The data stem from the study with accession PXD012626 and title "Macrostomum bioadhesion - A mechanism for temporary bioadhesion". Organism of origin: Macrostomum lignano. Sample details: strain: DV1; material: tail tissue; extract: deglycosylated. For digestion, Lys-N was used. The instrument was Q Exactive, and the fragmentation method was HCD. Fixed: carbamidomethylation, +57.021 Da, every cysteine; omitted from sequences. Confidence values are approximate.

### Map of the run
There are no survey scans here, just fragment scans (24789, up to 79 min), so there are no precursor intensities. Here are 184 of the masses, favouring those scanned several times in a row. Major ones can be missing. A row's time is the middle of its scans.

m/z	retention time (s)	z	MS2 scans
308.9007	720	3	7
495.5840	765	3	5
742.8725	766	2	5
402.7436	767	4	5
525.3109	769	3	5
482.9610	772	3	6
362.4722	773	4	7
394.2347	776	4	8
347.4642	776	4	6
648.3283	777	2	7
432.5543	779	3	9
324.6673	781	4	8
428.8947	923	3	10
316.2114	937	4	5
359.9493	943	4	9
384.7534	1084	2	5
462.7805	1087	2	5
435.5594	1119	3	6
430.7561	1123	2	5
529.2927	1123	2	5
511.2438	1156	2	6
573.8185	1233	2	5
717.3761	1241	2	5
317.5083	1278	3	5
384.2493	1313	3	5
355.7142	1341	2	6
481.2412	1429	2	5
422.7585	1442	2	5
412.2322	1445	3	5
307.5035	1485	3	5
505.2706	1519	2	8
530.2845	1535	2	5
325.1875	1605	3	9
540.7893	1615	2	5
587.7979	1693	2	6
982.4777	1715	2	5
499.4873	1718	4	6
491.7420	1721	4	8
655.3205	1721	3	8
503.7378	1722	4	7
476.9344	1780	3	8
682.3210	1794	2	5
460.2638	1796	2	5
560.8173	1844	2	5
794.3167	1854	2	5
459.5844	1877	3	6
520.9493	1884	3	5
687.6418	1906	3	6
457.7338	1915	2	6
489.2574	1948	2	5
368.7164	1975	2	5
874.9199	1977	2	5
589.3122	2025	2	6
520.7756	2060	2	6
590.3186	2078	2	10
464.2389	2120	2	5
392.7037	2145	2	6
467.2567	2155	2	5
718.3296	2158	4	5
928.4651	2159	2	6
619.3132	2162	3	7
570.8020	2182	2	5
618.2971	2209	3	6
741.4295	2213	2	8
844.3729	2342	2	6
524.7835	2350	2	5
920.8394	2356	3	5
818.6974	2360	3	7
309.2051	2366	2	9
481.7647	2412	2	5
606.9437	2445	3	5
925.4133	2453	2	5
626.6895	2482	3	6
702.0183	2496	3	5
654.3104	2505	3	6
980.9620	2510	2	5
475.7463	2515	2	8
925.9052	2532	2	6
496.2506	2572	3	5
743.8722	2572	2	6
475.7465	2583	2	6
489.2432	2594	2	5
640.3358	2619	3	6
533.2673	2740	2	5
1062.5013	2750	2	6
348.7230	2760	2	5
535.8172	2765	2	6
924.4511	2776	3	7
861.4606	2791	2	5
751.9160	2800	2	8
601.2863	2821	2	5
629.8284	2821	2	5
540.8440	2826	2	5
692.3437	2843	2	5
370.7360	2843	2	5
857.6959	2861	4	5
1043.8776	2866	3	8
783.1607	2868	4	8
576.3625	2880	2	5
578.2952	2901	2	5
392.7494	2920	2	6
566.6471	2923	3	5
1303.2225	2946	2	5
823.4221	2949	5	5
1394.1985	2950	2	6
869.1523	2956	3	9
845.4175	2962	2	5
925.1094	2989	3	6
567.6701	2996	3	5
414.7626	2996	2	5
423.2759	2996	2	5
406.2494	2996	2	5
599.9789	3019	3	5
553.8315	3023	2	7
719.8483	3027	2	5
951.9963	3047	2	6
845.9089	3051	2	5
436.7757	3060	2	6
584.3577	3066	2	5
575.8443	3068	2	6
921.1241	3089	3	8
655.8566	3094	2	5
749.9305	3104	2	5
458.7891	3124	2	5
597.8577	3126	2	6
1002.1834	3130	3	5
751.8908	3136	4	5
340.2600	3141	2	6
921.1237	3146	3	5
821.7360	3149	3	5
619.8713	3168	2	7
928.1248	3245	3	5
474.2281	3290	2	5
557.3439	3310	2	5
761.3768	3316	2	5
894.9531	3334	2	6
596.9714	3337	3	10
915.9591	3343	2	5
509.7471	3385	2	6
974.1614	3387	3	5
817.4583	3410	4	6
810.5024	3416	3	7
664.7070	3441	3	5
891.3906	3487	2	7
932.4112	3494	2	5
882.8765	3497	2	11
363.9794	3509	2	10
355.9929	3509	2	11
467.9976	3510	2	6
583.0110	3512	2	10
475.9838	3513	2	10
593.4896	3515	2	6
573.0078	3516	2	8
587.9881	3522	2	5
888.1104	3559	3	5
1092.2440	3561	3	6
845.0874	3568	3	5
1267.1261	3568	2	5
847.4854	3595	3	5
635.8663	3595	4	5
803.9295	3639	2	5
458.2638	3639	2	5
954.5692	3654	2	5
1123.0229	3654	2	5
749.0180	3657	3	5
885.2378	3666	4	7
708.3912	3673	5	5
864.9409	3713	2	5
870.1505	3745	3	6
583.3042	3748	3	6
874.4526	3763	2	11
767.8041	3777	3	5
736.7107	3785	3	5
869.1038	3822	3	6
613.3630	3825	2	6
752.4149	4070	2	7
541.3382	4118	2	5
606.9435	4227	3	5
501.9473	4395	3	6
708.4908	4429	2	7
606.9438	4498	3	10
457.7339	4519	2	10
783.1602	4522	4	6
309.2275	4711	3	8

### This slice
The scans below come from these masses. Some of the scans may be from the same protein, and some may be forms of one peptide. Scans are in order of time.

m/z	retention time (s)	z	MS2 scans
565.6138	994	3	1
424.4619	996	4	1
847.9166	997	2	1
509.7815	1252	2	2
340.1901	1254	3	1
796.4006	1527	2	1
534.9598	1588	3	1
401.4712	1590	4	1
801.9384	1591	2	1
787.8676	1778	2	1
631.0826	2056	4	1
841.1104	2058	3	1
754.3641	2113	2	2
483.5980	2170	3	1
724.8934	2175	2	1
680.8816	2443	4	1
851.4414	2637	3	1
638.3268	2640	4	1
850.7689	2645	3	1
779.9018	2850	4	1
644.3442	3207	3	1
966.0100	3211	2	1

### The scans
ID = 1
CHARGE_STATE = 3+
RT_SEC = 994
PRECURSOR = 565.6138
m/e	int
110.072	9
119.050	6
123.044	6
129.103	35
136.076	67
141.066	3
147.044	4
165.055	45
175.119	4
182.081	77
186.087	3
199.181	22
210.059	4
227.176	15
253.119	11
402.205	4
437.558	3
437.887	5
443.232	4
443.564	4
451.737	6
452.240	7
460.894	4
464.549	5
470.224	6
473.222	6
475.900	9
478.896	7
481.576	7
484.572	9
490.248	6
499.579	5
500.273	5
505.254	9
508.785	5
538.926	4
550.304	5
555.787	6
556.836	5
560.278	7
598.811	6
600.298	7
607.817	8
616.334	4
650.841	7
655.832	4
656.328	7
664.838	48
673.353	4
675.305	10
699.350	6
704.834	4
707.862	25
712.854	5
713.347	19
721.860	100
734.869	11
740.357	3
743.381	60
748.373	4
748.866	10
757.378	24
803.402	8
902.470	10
Assignments:
182.08: y1
253.12: y2
484.57: y12³⁺
500.27: b8²⁺
607.82: b10²⁺
664.84: b11²⁺
721.86: b12²⁺
757.38: b13²⁺
555.79: b9-NH3²⁺
598.81: b10-H2O²⁺
655.83: b11-H2O²⁺
656.33: b11-NH3²⁺
712.85: b12-H2O²⁺
713.35: b12-NH3²⁺
748.37: b13-H2O²⁺
748.87: b13-NH3²⁺
186.09: internal NA
136.08: immonium Y
Rank 1: KDRSERLNQSNNAY - very likely, 90%

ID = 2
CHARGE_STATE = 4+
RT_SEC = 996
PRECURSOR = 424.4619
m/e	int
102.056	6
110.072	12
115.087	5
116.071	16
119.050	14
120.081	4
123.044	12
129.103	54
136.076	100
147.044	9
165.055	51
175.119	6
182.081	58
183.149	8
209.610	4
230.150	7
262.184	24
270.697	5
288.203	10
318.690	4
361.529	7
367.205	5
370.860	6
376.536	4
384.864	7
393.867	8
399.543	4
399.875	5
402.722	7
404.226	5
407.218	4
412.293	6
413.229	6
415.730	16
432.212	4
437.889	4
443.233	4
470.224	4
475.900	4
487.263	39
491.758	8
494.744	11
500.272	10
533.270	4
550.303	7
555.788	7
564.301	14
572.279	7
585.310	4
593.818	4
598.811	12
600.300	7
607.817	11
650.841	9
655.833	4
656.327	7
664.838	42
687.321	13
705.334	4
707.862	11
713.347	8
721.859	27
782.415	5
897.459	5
Same neutral mass as scan 1, at another charge and at about the same time. Shared peaks include that scan's b8²⁺, b10²⁺, b11²⁺, b12²⁺ and y1.
Assignments:
182.08: y1
487.26: b4
500.27: b8²⁺
564.30: b9²⁺
376.54: b9³⁺
607.82: b10²⁺
664.84: b11²⁺
721.86: b12²⁺
491.76: b8-NH3²⁺
555.79: b9-NH3²⁺
598.81: b10-H2O²⁺
655.83: b11-H2O²⁺
656.33: b11-NH3²⁺
713.35: b12-NH3²⁺
102.06: immonium E
136.08: immonium Y
Rank 1: KDRSERLNQSNNAY - near certain, 99%

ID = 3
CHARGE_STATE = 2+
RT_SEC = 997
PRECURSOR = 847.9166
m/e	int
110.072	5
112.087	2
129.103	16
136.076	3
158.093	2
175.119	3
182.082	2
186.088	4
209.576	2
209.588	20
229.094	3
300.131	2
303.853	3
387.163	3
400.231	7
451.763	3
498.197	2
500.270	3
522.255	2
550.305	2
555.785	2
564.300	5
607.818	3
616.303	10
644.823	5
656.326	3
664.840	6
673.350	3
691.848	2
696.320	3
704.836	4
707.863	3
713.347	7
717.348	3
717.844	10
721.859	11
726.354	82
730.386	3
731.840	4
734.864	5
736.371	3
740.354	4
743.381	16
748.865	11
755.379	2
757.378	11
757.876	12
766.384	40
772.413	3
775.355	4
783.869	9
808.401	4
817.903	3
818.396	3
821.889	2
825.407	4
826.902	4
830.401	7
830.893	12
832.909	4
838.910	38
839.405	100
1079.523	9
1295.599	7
The same neutral mass as scan 2, in a different charge state and at about the same time. The peaks in common include that scan's b8²⁺, b9²⁺, b10²⁺, b11²⁺, b12²⁺ and y1.
Assignments:
182.08: y1
1079.52: y9
1295.60: y11
726.35: y12²⁺
783.87: y13²⁺
400.23: b3
616.30: b5
772.41: b6
500.27: b8²⁺
564.30: b9²⁺
607.82: b10²⁺
664.84: b11²⁺
721.86: b12²⁺
757.38: b13²⁺
717.35: y12-H2O²⁺
717.84: y12-NH3²⁺
775.36: y13-NH3²⁺
755.38: b6-NH3
555.79: b9-NH3²⁺
656.33: b11-NH3²⁺
713.35: b12-NH3²⁺
748.87: b13-NH3²⁺
838.91: prec-H2O²⁺
839.41: prec-NH3²⁺
158.09: internal NA-CO
186.09: internal NA
229.09: internal NN
300.13: internal NNA
387.16: internal SNNA
112.09: immonium R-NH3
136.08: immonium Y
757.88: b13²⁺ iso1
Rank 1: KDRSERLNQSNNAY - near certain, 99%

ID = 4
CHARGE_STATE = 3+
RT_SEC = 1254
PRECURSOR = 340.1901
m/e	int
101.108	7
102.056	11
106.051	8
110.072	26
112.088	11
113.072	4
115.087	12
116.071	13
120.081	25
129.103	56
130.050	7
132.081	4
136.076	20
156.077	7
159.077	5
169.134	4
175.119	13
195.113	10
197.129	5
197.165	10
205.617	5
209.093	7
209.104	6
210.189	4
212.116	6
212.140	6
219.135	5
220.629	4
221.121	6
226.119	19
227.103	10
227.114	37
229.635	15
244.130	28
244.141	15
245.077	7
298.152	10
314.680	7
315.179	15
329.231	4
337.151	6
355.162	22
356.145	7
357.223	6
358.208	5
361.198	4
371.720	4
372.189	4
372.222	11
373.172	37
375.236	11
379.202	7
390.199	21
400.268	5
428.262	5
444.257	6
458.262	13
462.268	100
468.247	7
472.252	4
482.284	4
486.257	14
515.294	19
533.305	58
Assignments:
106.05: y1
219.14: y2
375.24: y3
462.27: y4
533.31: y5
244.13: b2
373.17: b3
486.26: b4
357.22: y3-H2O
358.21: y3-NH3
444.26: y4-H2O
515.29: y5-H2O
226.12: b2-H2O
227.10: b2-NH3
355.16: b3-H2O
356.15: b3-NH3
468.25: b4-H2O
101.11: a1
458.26: a4
159.08: internal AS
244.14: internal SR
245.08: internal DE
315.18: internal ASR
428.26: internal IASR
102.06: immonium E
112.09: immonium R-NH3
Rank 1: KDEIASRIS - near certain, 99%

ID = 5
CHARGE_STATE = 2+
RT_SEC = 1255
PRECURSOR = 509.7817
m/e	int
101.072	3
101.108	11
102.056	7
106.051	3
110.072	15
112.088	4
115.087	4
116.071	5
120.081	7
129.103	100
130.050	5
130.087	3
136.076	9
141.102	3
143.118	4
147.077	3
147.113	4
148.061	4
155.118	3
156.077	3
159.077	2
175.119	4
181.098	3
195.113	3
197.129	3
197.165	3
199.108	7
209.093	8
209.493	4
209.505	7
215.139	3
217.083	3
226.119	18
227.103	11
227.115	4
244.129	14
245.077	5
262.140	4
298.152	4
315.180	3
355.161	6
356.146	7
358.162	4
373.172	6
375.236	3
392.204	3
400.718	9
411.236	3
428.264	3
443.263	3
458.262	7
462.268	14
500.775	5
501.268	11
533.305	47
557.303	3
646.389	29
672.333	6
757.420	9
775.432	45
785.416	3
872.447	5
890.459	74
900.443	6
The same neutral mass as scan 4, at another charge and at about the same time. Recurring here: that scan's b2, b3, y1, y3, y4 and y5.
Assignments:
106.05: y1
375.24: y3
462.27: y4
533.31: y5
646.39: y6
775.43: y7
890.46: y8
244.13: b2
373.17: b3
400.72: b7²⁺
757.42: y7-H2O
872.45: y8-H2O
226.12: b2-H2O
227.10: b2-NH3
355.16: b3-H2O
356.15: b3-NH3
392.20: b7-NH3²⁺
101.11: a1
500.78: prec-H2O²⁺
501.27: prec-NH3²⁺
159.08: internal AS
217.08: internal DE-CO
245.08: internal DE
315.18: internal ASR
358.16: internal DEI
428.26: internal IASR
102.06: immonium E
112.09: immonium R-NH3
Rank 1: KDEIASRIS - near certain, 99%

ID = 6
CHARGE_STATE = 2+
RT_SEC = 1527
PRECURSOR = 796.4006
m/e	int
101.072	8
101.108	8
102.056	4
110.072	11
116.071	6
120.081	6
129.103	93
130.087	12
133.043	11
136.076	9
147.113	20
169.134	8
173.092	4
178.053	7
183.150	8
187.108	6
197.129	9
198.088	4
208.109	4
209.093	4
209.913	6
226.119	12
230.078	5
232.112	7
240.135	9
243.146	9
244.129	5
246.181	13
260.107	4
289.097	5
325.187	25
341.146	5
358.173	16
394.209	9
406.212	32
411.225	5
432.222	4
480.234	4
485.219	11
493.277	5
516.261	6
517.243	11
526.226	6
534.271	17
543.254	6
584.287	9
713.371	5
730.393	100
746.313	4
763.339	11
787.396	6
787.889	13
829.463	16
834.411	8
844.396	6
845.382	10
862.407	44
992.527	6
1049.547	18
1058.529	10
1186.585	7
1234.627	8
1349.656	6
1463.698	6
Assignments:
147.11: y1
246.18: y2
406.21: y3
534.27: y4
730.39: y6
829.46: y7
992.53: y8
1049.55: y9
1234.63: y11
1349.66: y12
1463.70: y13
243.15: b2
358.17: b3
543.25: b5
763.34: b7
862.41: b8
480.23: b9²⁺
1058.53: b10
1186.59: b11
129.10: y1-H2O
130.09: y1-NH3
516.26: y4-H2O
517.24: y4-NH3
713.37: y6-NH3
226.12: b2-NH3
341.15: b3-NH3
526.23: b5-NH3
746.31: b7-NH3
844.40: b8-H2O
845.38: b8-NH3
101.11: a1
834.41: a8
787.40: prec-H2O²⁺
787.89: prec-NH3²⁺
169.13: internal VP-CO
197.13: internal VP
230.08: internal ND
232.11: internal CV-CO
260.11: internal CV
289.10: internal QC
325.19: internal PVQ
485.22: internal PVQC
584.29: internal PVQCV
101.07: immonium Q
133.04: immonium C(cam)
136.08: immonium Y
Rank 1: KNDGQGYVPVQCVK - near certain, 99%

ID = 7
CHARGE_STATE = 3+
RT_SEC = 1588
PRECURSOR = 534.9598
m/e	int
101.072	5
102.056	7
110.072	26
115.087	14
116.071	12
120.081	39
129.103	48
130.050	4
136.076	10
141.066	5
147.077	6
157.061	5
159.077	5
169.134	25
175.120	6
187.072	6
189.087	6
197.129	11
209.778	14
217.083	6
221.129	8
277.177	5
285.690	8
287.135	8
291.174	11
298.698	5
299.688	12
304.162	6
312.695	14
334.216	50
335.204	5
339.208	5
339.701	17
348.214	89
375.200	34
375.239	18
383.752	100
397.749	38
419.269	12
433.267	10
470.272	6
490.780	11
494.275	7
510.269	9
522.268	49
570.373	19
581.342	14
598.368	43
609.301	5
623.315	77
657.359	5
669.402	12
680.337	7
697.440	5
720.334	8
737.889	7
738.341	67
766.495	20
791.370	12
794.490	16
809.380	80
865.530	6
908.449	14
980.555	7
Assignments:
304.16: y2
375.20: y3
522.27: y4
623.32: y5
738.34: y6
809.38: y7
908.45: y8
737.89: y13²⁺
598.37: b5
299.69: b5²⁺
348.21: b6²⁺
794.49: b7
397.75: b7²⁺
865.53: b8
433.27: b8²⁺
980.56: b9
490.78: b9²⁺
130.05: y1-H2O
287.14: y2-NH3
720.33: y6-H2O
791.37: y7-H2O
581.34: b5-NH3
291.17: b5-NH3²⁺
339.21: b6-H2O²⁺
339.70: b6-NH3²⁺
570.37: a5
766.50: a7
159.08: internal AD-CO
169.13: internal PV-CO
187.07: internal AD
189.09: internal DT-CO
197.13: internal PV
217.08: internal DT
470.27: internal LREA
102.06: immonium E
120.08: immonium F
Rank 1: KLREAPVADTFARE - near certain, 99%

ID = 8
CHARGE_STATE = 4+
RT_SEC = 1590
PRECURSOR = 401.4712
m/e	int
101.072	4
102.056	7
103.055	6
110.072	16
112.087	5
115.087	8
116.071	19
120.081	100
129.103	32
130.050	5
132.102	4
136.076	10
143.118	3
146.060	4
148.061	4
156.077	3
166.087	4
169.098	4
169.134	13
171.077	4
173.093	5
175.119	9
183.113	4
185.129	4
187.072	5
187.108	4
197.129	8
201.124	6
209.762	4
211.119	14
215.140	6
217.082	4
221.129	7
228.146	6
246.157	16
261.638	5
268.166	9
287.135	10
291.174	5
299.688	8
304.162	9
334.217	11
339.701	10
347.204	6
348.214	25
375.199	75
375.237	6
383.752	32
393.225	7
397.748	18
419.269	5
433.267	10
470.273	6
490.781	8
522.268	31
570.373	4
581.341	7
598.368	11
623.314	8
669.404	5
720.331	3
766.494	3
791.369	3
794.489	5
Same neutral mass as scan 7, in a different charge state and at about the same time. The peaks in common include that scan's b7, b7²⁺, b8²⁺, b9²⁺, y2, y3, y4 and y5.
Assignments:
148.06: y1
304.16: y2
375.20: y3
522.27: y4
261.64: y4²⁺
623.31: y5
598.37: b5
299.69: b5²⁺
348.21: b6²⁺
794.49: b7
397.75: b7²⁺
433.27: b8²⁺
490.78: b9²⁺
130.05: y1-H2O
287.14: y2-NH3
720.33: y6-H2O
791.37: y7-H2O
581.34: b5-NH3
291.17: b5-NH3²⁺
339.70: b6-NH3²⁺
570.37: a5
766.49: a7
169.10: internal AP
169.13: internal PV-CO
187.07: internal AD
197.13: internal PV
217.08: internal DT
228.15: internal AR
268.17: internal APV
470.27: internal LREA
102.06: immonium E
112.09: immonium R-NH3
120.08: immonium F
Rank 1: KLREAPVADTFARE - near certain, 99%

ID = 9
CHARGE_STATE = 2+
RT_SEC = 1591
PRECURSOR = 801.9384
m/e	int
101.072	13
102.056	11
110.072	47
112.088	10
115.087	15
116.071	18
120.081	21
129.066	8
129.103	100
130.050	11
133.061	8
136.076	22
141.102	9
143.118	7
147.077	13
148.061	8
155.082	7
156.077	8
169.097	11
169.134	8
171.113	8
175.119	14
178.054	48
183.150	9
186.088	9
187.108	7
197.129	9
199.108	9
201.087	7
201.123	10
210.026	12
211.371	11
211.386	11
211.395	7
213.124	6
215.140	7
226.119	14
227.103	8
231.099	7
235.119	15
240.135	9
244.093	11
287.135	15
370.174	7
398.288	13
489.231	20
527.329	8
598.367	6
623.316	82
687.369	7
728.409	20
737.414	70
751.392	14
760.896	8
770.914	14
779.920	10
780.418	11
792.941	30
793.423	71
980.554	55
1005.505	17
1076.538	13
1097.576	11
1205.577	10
The same neutral mass as scan 7, in a different charge state and at about the same time. Shared peaks include scan 7's b5, b9 and y5.
Assignments:
148.06: y1
623.32: y5
1005.51: y9
1076.54: y10
1205.58: y11
398.29: b3
527.33: b4
598.37: b5
980.55: b9
728.41: b13²⁺
130.05: y1-H2O
287.14: y2-NH3
793.42: prec-NH3²⁺
102.06: immonium E
112.09: immonium R-NH3
120.08: immonium F
Rank 1: KLREAPVADTFARE - very likely, 90%

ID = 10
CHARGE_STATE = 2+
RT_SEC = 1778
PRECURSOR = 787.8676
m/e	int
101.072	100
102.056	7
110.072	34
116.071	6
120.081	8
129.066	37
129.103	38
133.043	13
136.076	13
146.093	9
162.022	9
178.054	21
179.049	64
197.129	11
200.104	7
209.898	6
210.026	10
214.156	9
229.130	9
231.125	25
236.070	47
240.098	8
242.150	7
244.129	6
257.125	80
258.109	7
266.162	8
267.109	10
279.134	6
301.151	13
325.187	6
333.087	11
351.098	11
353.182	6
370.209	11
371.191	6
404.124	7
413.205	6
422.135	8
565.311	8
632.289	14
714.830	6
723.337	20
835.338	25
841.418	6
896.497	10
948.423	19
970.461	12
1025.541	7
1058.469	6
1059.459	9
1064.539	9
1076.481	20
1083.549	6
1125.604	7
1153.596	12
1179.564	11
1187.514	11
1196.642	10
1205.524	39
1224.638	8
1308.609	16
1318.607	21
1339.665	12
Assignments:
179.05: y1
236.07: y2
351.10: y3
422.14: y4
835.34: y7
948.42: y8
1076.48: y9
1205.52: y10
1318.61: y11
129.07: b2
257.13: b3
370.21: b4
896.50: b8
1025.54: b9
1153.60: b10
1224.64: b11
1339.67: b12
333.09: y3-H2O
404.12: y4-H2O
1058.47: y9-H2O
1059.46: y9-NH3
1187.51: y10-H2O
714.83: y12-H2O²⁺
240.10: b3-NH3
353.18: b4-NH3
101.07: a2
229.13: a3
1125.60: a10
1196.64: a11
200.10: internal AQ
214.16: internal QI-CO
242.15: internal QI
258.11: internal EQ
371.19: internal QIE
102.06: immonium E
133.04: immonium C(cam)
Rank 1: GAQIEQLREQADGC - near certain, 99%

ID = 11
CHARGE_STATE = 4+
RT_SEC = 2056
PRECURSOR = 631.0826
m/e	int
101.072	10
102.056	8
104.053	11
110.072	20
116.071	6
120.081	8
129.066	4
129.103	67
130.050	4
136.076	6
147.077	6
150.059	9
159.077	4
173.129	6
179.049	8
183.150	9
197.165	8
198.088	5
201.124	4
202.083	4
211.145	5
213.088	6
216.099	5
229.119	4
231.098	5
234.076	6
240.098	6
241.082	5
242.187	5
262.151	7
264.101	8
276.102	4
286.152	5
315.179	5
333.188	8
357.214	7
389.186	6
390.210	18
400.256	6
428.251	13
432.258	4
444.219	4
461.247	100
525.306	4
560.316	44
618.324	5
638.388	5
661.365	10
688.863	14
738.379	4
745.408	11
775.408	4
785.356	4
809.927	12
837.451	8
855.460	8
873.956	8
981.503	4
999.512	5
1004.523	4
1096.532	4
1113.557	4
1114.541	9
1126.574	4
Assignments:
147.08: y1
390.21: y3
461.25: y4
560.32: y5
661.37: y6
775.41: y7
242.19: b2
357.21: b3
428.25: b4
525.31: b5
638.39: b6
1126.57: b11
688.86: b13²⁺
745.41: b14²⁺
809.93: b15²⁺
873.96: b16²⁺
981.50: b18²⁺
129.07: y1-H2O
130.05: y1-NH3
286.15: y2-NH3
444.22: y4-NH3
400.26: a4
159.08: internal AS
173.13: internal LS-CO
183.15: internal PL-CO
198.09: internal SQ-H2O
201.12: internal LS
211.15: internal PL
216.10: internal SQ
229.12: internal ID
315.18: internal ASR
101.07: immonium Q
102.06: immonium E
110.07: immonium H
Rank 1: KIDAPLSDSQAHLIEQNTVASRQ - near certain, 99%

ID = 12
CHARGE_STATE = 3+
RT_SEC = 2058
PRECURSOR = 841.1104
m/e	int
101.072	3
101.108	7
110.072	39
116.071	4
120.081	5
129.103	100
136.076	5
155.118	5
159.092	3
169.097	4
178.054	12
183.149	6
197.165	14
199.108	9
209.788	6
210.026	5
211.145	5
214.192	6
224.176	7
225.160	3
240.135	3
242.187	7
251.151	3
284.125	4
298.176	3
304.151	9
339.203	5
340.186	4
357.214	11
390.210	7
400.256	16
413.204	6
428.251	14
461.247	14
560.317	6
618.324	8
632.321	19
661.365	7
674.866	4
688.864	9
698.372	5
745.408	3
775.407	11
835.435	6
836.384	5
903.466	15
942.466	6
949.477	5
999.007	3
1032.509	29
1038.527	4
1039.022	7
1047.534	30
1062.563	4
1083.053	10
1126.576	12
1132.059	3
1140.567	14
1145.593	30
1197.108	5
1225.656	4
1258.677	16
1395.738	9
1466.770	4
The same neutral mass as scan 11, at another charge and at about the same time. Shared peaks include that scan's b11, b13²⁺, b14²⁺, y3, y4, y5, y6 and y7.
Assignments:
390.21: y3
461.25: y4
560.32: y5
661.37: y6
775.41: y7
903.47: y8
1032.51: y9
1145.59: y10
1258.68: y11
1395.74: y12
698.37: y12²⁺
1466.77: y13
942.47: y17²⁺
999.01: y18²⁺
1047.53: y19²⁺
1083.05: y20²⁺
1140.57: y21²⁺
1197.11: y22²⁺
242.19: b2
357.21: b3
428.25: b4
1126.58: b11
632.32: b12²⁺
688.86: b13²⁺
745.41: b14²⁺
1039.02: y19-NH3²⁺
1132.06: y21-NH3²⁺
224.18: b2-H2O
225.16: b2-NH3
339.20: b3-H2O
340.19: b3-NH3
101.11: a1
214.19: a2
400.26: a4
835.44: prec-NH3³⁺
169.10: internal AP
183.15: internal PL-CO
211.15: internal PL
251.15: internal HL
284.13: internal DAP
298.18: internal PLS
413.20: internal PLSD
101.07: immonium Q
110.07: immonium H
Rank 1: KIDAPLSDSQAHLIEQNTVASRQ - near certain, 99%

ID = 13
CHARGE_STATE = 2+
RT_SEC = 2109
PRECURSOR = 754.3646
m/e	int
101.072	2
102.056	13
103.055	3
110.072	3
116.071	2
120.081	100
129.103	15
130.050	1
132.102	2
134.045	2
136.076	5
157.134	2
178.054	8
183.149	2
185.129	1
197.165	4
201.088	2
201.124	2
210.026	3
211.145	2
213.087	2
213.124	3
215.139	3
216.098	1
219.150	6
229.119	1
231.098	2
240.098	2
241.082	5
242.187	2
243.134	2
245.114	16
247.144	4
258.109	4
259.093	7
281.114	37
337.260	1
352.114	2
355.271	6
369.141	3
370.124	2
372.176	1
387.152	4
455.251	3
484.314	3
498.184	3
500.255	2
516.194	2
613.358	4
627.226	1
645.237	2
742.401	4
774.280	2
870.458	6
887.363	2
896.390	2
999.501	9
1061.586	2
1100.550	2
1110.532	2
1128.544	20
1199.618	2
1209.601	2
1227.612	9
Assignments:
134.05: y1
281.11: y2
242.19: b2
355.27: b3
484.31: b4
613.36: b5
742.40: b6
870.46: b7
999.50: b8
500.26: b8²⁺
1128.54: b9
1227.61: b10
337.26: b3-H2O
1110.53: b9-H2O
1209.60: b10-H2O
1100.55: a9
1199.62: a10
201.12: internal EV-CO
215.14: internal IE-CO
219.15: internal VF-CO
229.12: internal EV
231.10: internal EE-CO
240.10: internal EQ-H2O
241.08: internal EE-H2O
243.13: internal IE
247.14: internal VF
258.11: internal EQ
259.09: internal EE
369.14: internal EEQ-H2O
372.18: internal IEE
387.15: internal EEQ
516.19: internal EEEQ
101.07: immonium Q
102.06: immonium E
120.08: immonium F
Rank 1: KIIEEEQEEVFD - near certain, 99%

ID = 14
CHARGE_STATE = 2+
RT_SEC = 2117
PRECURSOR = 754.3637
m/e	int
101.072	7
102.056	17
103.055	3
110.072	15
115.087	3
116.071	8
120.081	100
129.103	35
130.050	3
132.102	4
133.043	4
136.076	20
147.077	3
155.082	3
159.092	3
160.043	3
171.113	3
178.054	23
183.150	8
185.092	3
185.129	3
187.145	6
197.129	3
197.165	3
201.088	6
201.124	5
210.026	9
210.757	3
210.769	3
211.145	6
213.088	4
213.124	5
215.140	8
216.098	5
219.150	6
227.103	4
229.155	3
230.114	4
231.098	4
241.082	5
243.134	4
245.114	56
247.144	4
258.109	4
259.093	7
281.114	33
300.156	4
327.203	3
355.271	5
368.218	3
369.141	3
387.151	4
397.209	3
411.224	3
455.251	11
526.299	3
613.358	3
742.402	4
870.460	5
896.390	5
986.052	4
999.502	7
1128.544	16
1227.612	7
The same precursor as scan 13 and at about the same time. Shared peaks include scan 13's b3, b5, b6, b7, b8, b9, b10 and y2.
Assignments:
281.11: y2
355.27: b3
613.36: b5
742.40: b6
870.46: b7
999.50: b8
1128.54: b9
1227.61: b10
369.14: internal EEQ-H2O
387.15: internal EEQ
101.07: immonium Q
102.06: immonium E
120.08: immonium F
Rank 1: KIIEEEQEEVFD - near certain, 99%

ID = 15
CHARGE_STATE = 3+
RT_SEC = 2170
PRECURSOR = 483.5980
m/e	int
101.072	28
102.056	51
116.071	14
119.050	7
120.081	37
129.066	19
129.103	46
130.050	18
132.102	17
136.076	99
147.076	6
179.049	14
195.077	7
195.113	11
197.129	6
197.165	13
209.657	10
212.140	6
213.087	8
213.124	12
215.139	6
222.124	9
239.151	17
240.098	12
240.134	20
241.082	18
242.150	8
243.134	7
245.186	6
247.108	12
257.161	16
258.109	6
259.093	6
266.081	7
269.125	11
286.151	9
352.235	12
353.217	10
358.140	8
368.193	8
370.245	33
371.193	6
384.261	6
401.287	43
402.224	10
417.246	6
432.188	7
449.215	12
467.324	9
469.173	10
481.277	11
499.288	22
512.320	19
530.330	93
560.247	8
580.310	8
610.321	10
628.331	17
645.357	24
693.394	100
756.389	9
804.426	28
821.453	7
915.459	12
Assignments:
132.10: y1
245.19: y2
401.29: y3
530.33: y4
693.39: y5
821.45: y6
257.16: b2
370.25: b3
499.29: b4
628.33: b5
756.39: b6
384.26: y3-NH3
512.32: y4-H2O
804.43: y6-NH3
402.22: y6-H2O²⁺
239.15: b2-H2O
240.13: b2-NH3
352.24: b3-H2O
353.22: b3-NH3
481.28: b4-H2O
610.32: b5-H2O
215.14: internal IE-CO
240.10: internal EQ-H2O
241.08: internal EE-H2O
242.15: internal QI
243.13: internal IE
258.11: internal EQ
259.09: internal EE
286.15: internal ER
371.19: internal QIE
449.22: internal YER
101.07: immonium Q
102.06: immonium E
136.08: immonium Y
Rank 1: KQIEEQYERLL - near certain, 99%

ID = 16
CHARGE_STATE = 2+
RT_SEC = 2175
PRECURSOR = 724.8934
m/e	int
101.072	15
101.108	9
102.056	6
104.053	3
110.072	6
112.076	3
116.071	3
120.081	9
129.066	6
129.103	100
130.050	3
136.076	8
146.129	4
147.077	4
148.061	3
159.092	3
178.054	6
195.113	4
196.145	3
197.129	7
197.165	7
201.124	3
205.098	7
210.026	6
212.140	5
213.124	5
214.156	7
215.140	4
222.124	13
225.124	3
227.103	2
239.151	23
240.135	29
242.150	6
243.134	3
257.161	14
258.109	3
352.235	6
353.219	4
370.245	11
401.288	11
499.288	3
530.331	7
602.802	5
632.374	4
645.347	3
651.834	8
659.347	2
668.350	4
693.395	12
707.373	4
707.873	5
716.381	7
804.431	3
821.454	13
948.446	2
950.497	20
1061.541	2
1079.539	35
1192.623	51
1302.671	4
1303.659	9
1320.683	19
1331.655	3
The same neutral mass as scan 15, at another charge and at about the same time. Shared peaks include that scan's b2, b3, b4, y3, y4, y5 and y6.
Assignments:
401.29: y3
530.33: y4
693.40: y5
821.45: y6
950.50: y7
1079.54: y8
1192.62: y9
1320.68: y10
257.16: b2
370.25: b3
499.29: b4
602.80: b9²⁺
659.35: b10²⁺
804.43: y6-NH3
1302.67: y10-H2O
1303.66: y10-NH3
651.83: y10-H2O²⁺
239.15: b2-H2O
240.14: b2-NH3
352.24: b3-H2O
353.22: b3-NH3
101.11: a1
716.38: prec-NH3²⁺
214.16: internal QI-CO
215.14: internal IE-CO
225.12: internal IE-H2O
242.15: internal QI
243.13: internal IE
258.11: internal EQ
101.07: immonium Q
102.06: immonium E
136.08: immonium Y
Rank 1: KQIEEQYERLL - near certain, 99%

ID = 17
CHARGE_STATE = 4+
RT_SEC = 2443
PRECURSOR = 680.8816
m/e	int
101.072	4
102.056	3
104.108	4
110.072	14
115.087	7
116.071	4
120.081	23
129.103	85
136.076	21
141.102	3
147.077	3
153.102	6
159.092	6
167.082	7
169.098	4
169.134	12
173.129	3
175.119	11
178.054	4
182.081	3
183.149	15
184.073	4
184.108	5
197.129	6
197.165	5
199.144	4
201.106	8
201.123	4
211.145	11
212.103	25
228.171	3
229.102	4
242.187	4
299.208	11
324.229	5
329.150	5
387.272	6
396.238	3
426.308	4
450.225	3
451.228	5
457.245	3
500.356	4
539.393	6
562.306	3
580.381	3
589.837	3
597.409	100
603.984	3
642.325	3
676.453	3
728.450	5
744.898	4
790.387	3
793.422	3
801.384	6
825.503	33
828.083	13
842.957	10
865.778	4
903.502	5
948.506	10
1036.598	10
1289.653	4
Assignments:
175.12: y1
387.27: y3
500.36: y4
597.41: y5
299.21: y5²⁺
728.45: y6
825.50: y7
1036.60: y9
228.17: b2
426.31: b4
539.39: b5
676.45: b6
1289.65: b11
744.90: b13²⁺
793.42: b14²⁺
842.96: b15²⁺
562.31: b15³⁺
948.51: b17²⁺
580.38: y5-NH3
211.15: b2-NH3
141.10: internal AP-CO
169.10: internal AP
169.13: internal PV-CO
184.11: internal PN-CO
197.13: internal PV
199.14: internal VV
201.11: internal PM-CO
212.10: internal PN
229.10: internal PM
324.23: internal PII
110.07: immonium H
136.08: immonium Y
Rank 1: KVVVIHDYDGYKAPVPNPMPIIVR - near certain, 99%

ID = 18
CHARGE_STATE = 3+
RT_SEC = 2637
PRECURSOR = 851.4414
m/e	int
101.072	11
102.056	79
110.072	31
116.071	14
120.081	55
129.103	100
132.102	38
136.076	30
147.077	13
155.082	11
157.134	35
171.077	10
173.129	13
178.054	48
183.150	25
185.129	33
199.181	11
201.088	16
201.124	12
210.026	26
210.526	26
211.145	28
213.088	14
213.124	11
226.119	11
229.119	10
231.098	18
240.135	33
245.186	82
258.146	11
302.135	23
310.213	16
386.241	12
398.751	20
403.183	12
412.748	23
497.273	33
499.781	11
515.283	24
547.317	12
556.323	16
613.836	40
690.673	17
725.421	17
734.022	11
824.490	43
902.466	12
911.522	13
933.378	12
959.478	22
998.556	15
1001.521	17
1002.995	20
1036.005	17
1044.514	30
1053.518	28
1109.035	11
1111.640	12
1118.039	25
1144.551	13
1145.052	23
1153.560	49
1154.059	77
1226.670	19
Assignments:
132.10: y1
245.19: y2
258.15: b2
386.24: b3
515.28: b4
725.42: b6
824.49: b7
412.75: b7²⁺
911.52: b8
998.56: b9
499.78: b9²⁺
1111.64: b10
556.32: b10²⁺
1226.67: b11
613.84: b11²⁺
959.48: b17²⁺
1003.00: b18²⁺
1053.52: b19²⁺
1118.04: b20²⁺
1153.56: b21²⁺
240.14: b2-H2O
497.27: b4-H2O
547.32: b10-H2O²⁺
1044.51: b19-H2O²⁺
1109.04: b20-H2O²⁺
1144.55: b21-H2O²⁺
1145.05: b21-NH3²⁺
157.13: internal AL-CO
173.13: internal SI-CO
183.15: internal PL-CO
185.13: internal AL
201.09: internal EA
201.12: internal SI
211.15: internal PL
213.09: internal TE-H2O
229.12: internal ID
231.10: internal TE
302.14: internal TEA
310.21: internal PLV
403.18: internal SSID
102.06: immonium E
120.08: immonium F
1154.06: b21²⁺ iso1
Rank 1: KEKEPLVSSIDFGKDEDSTEALI picked at isotope +2 - very likely, 90%

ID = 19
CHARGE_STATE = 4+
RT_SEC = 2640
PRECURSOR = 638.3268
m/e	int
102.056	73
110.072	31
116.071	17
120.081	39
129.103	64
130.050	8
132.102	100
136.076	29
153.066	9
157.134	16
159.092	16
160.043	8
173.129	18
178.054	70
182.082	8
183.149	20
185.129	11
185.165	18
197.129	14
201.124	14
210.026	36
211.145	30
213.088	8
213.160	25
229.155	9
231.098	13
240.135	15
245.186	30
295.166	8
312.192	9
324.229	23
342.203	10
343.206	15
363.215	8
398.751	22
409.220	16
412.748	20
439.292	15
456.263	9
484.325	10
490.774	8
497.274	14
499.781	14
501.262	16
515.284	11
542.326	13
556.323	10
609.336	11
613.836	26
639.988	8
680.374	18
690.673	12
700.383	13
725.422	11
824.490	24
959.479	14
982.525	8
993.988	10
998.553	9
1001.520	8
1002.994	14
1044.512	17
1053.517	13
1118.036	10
Assignments:
132.10: y1
245.19: y2
515.28: b4
725.42: b6
363.22: b6²⁺
824.49: b7
412.75: b7²⁺
456.26: b8²⁺
998.55: b9
499.78: b9²⁺
556.32: b10²⁺
613.84: b11²⁺
959.48: b17²⁺
639.99: b17³⁺
1002.99: b18²⁺
1053.52: b19²⁺
1118.04: b20²⁺
240.14: b2-H2O
497.27: b4-H2O
490.77: b9-H2O²⁺
993.99: b18-H2O²⁺
1044.51: b19-H2O²⁺
102.06: immonium E
120.08: immonium F
Rank 1: KEKEPLVSSIDFGKDEDSTEALI - near certain, 99%

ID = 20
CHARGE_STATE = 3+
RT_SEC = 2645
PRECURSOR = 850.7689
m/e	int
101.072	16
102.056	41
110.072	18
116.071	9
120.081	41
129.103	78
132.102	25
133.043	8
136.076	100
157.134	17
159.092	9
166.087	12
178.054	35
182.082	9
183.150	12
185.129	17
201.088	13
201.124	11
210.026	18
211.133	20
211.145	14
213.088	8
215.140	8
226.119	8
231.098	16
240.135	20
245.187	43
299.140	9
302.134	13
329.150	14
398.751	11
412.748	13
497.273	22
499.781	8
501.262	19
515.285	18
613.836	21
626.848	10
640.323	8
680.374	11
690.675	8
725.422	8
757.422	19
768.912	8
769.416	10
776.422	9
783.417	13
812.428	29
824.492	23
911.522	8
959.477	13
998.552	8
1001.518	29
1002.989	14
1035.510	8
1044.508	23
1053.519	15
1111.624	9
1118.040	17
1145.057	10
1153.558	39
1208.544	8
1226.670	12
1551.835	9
The same neutral mass as scan 19, in a different charge state and at about the same time. Shared peaks include that scan's b9²⁺, b11²⁺, b17²⁺, b18²⁺, b19²⁺, b20²⁺, y1 and y2.
Assignments:
132.10: y1
245.19: y2
515.29: b4
725.42: b6
824.49: b7
412.75: b7²⁺
911.52: b8
998.55: b9
499.78: b9²⁺
1226.67: b11
613.84: b11²⁺
959.48: b17²⁺
1002.99: b18²⁺
1053.52: b19²⁺
1118.04: b20²⁺
1153.56: b21²⁺
240.14: b2-H2O
497.27: b4-H2O
1044.51: b19-H2O²⁺
302.13: internal TEA
102.06: immonium E
120.08: immonium F
Rank 1: KEKEPLVSSIDFGKDEDSTEALI - near certain, 99%

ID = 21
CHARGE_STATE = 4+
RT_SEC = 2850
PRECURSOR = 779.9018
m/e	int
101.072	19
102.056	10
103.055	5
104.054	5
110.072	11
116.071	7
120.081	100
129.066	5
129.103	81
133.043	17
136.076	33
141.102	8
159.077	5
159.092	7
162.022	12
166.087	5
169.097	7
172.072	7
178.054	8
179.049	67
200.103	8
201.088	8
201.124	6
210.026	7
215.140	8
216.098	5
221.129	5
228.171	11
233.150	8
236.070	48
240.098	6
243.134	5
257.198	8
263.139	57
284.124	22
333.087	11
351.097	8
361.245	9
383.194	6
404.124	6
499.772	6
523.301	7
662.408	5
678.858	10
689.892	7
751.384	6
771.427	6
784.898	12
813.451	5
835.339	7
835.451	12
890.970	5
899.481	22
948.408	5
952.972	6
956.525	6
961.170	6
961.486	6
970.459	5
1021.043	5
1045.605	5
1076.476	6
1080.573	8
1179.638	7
Assignments:
179.05: y1
236.07: y2
351.10: y3
835.34: y7
1076.48: y9
257.20: b2
129.10: b2²⁺
523.30: b4
1080.57: b9
1179.64: b10
689.89: b12²⁺
771.43: b13²⁺
835.45: b15²⁺
899.48: b16²⁺
333.09: y3-H2O
404.12: y4-H2O
890.97: b16-NH3²⁺
129.07: internal GA
200.10: internal AQ
201.12: internal SL
215.14: internal IE-CO
228.17: internal VK
243.13: internal IE
101.07: immonium Q
102.06: immonium E
110.07: immonium H
133.04: immonium C(cam)
136.08: immonium Y
Rank 1: KKHESLIEDVKAYGAQIEQLREQADGC picked at isotope +1 - very likely, 90%

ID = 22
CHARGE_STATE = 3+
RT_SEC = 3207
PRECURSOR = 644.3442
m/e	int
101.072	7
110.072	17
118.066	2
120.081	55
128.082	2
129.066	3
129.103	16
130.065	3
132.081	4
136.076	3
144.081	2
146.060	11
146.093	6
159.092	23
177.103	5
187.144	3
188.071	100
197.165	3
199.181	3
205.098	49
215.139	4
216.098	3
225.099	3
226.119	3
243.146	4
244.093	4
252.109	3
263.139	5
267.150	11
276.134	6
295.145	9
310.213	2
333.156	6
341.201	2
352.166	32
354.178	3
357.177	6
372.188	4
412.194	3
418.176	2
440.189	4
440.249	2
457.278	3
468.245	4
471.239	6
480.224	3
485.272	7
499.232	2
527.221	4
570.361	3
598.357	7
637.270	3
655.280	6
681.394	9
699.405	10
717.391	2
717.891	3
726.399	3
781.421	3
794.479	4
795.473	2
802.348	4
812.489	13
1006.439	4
Assignments:
205.10: y1
352.17: y2
480.22: y3
1006.44: y8
243.15: b2
372.19: b3
485.27: b4
598.36: b5
699.41: b6
812.49: b7
726.40: b13²⁺
226.12: b2-NH3
354.18: b3-H2O
468.25: b4-NH3
681.39: b6-H2O
341.20: b6-H2O²⁺
794.48: b7-H2O
717.39: b13-H2O²⁺
717.89: b13-NH3²⁺
781.42: b14-H2O²⁺
457.28: a4
570.36: a5
187.14: internal LT-CO
215.14: internal LT
216.10: internal TN
225.10: internal HS
244.09: internal NE
252.11: internal NH
276.13: internal QF
357.18: internal NEI
440.19: internal STNH
101.07: immonium Q
110.07: immonium H
120.08: immonium F
159.09: immonium W
Rank 1: KNEILTLISTNHSQFW - very likely, 90%

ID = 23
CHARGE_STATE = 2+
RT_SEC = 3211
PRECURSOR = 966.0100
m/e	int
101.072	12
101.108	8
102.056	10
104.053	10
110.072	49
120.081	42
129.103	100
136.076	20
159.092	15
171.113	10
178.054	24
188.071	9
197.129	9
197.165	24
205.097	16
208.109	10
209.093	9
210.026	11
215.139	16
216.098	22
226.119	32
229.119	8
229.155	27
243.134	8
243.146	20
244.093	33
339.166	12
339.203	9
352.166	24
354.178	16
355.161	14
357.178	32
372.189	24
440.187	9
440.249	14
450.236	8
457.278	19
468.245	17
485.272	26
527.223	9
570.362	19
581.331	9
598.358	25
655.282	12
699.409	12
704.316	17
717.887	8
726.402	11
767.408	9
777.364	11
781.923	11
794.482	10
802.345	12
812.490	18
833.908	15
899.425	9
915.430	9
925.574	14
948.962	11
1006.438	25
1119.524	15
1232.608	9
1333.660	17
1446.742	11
Same neutral mass as scan 22, in a different charge state and at about the same time. Shared peaks include that scan's b4, b5, b6, b7, b13²⁺, y1, y2 and y8.
Assignments:
205.10: y1
352.17: y2
704.32: y5
1006.44: y8
1119.52: y9
1232.61: y10
1333.66: y11
1446.74: y12
243.15: b2
372.19: b3
485.27: b4
598.36: b5
699.41: b6
812.49: b7
925.57: b8
726.40: b13²⁺
226.12: b2-NH3
354.18: b3-H2O
355.16: b3-NH3
468.25: b4-NH3
581.33: b5-NH3
794.48: b7-H2O
717.89: b13-NH3²⁺
101.11: a1
457.28: a4
570.36: a5
197.13: internal LT-H2O
215.14: internal LT
216.10: internal TN
243.13: internal EI
244.09: internal NE
339.17: internal NEI-H2O
357.18: internal NEI
440.19: internal STNH
101.07: immonium Q
102.06: immonium E
110.07: immonium H
120.08: immonium F
159.09: immonium W
Rank 1: KNEILTLISTNHSQFW - near certain, 99%

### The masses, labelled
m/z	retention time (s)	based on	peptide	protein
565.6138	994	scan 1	KDRSERLNQSNNAY	SH3 domain-containing protein (A0A267GU25)
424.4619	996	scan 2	KDRSERLNQSNNAY	SH3 domain-containing protein (A0A267GU25)
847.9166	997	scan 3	KDRSERLNQSNNAY	SH3 domain-containing protein (A0A267GU25)
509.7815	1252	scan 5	KDEIASRIS	SH3 domain-containing protein (A0A267GU25)
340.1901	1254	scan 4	KDEIASRIS	SH3 domain-containing protein (A0A267GU25)
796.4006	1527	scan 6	KNDGQGYVPVQCVK	SH3 domain-containing protein (A0A267GU25)
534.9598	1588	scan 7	KLREAPVADTFARE	SH3 domain-containing protein (A0A267GU25)
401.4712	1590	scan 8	KLREAPVADTFARE	SH3 domain-containing protein (A0A267GU25)
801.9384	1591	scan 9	KLREAPVADTFARE	SH3 domain-containing protein (A0A267GU25)
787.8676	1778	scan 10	GAQIEQLREQADGC	SH3 domain-containing protein (A0A267GU25)
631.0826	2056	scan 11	KIDAPLSDSQAHLIEQNTVASRQ	SH3 domain-containing protein (A0A267GU25)
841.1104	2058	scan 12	KIDAPLSDSQAHLIEQNTVASRQ	SH3 domain-containing protein (A0A267GU25)
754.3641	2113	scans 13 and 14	KIIEEEQEEVFD	SH3 domain-containing protein (A0A267GU25)
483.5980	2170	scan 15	KQIEEQYERLL	SH3 domain-containing protein (A0A267GU25)
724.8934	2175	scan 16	KQIEEQYERLL	SH3 domain-containing protein (A0A267GU25)
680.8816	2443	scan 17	KVVVIHDYDGYKAPVPNPMPIIVR	SH3 domain-containing protein (A0A267GU25)
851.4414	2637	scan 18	KEKEPLVSSIDFGKDEDSTEALI picked at isotope +2	SH3 domain-containing protein (A0A267GU25)
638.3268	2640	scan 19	KEKEPLVSSIDFGKDEDSTEALI	SH3 domain-containing protein (A0A267GU25)
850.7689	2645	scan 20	KEKEPLVSSIDFGKDEDSTEALI	SH3 domain-containing protein (A0A267GU25)
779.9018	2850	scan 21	KKHESLIEDVKAYGAQIEQLREQADGC picked at isotope +1	SH3 domain-containing protein (A0A267GU25)
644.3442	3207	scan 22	KNEILTLISTNHSQFW	SH3 domain-containing protein (A0A267GU25)
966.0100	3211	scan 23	KNEILTLISTNHSQFW	SH3 domain-containing protein (A0A267GU25)

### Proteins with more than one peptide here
- Scans 1, 2, 3, 4, 5, 6, 7, 8, 9, 10, 11, 12, 13, 14, 15, 16, 17, 18, 19, 20, 21, 22 and 23: 12 peptides of SH3 domain-containing protein (BOX15_Mlig018154g1, A0A267GU25). These scans cover residues 854-862, 903-1006, 1010-1057, 1061-1074 and 1093-1104 of its 2416 residues.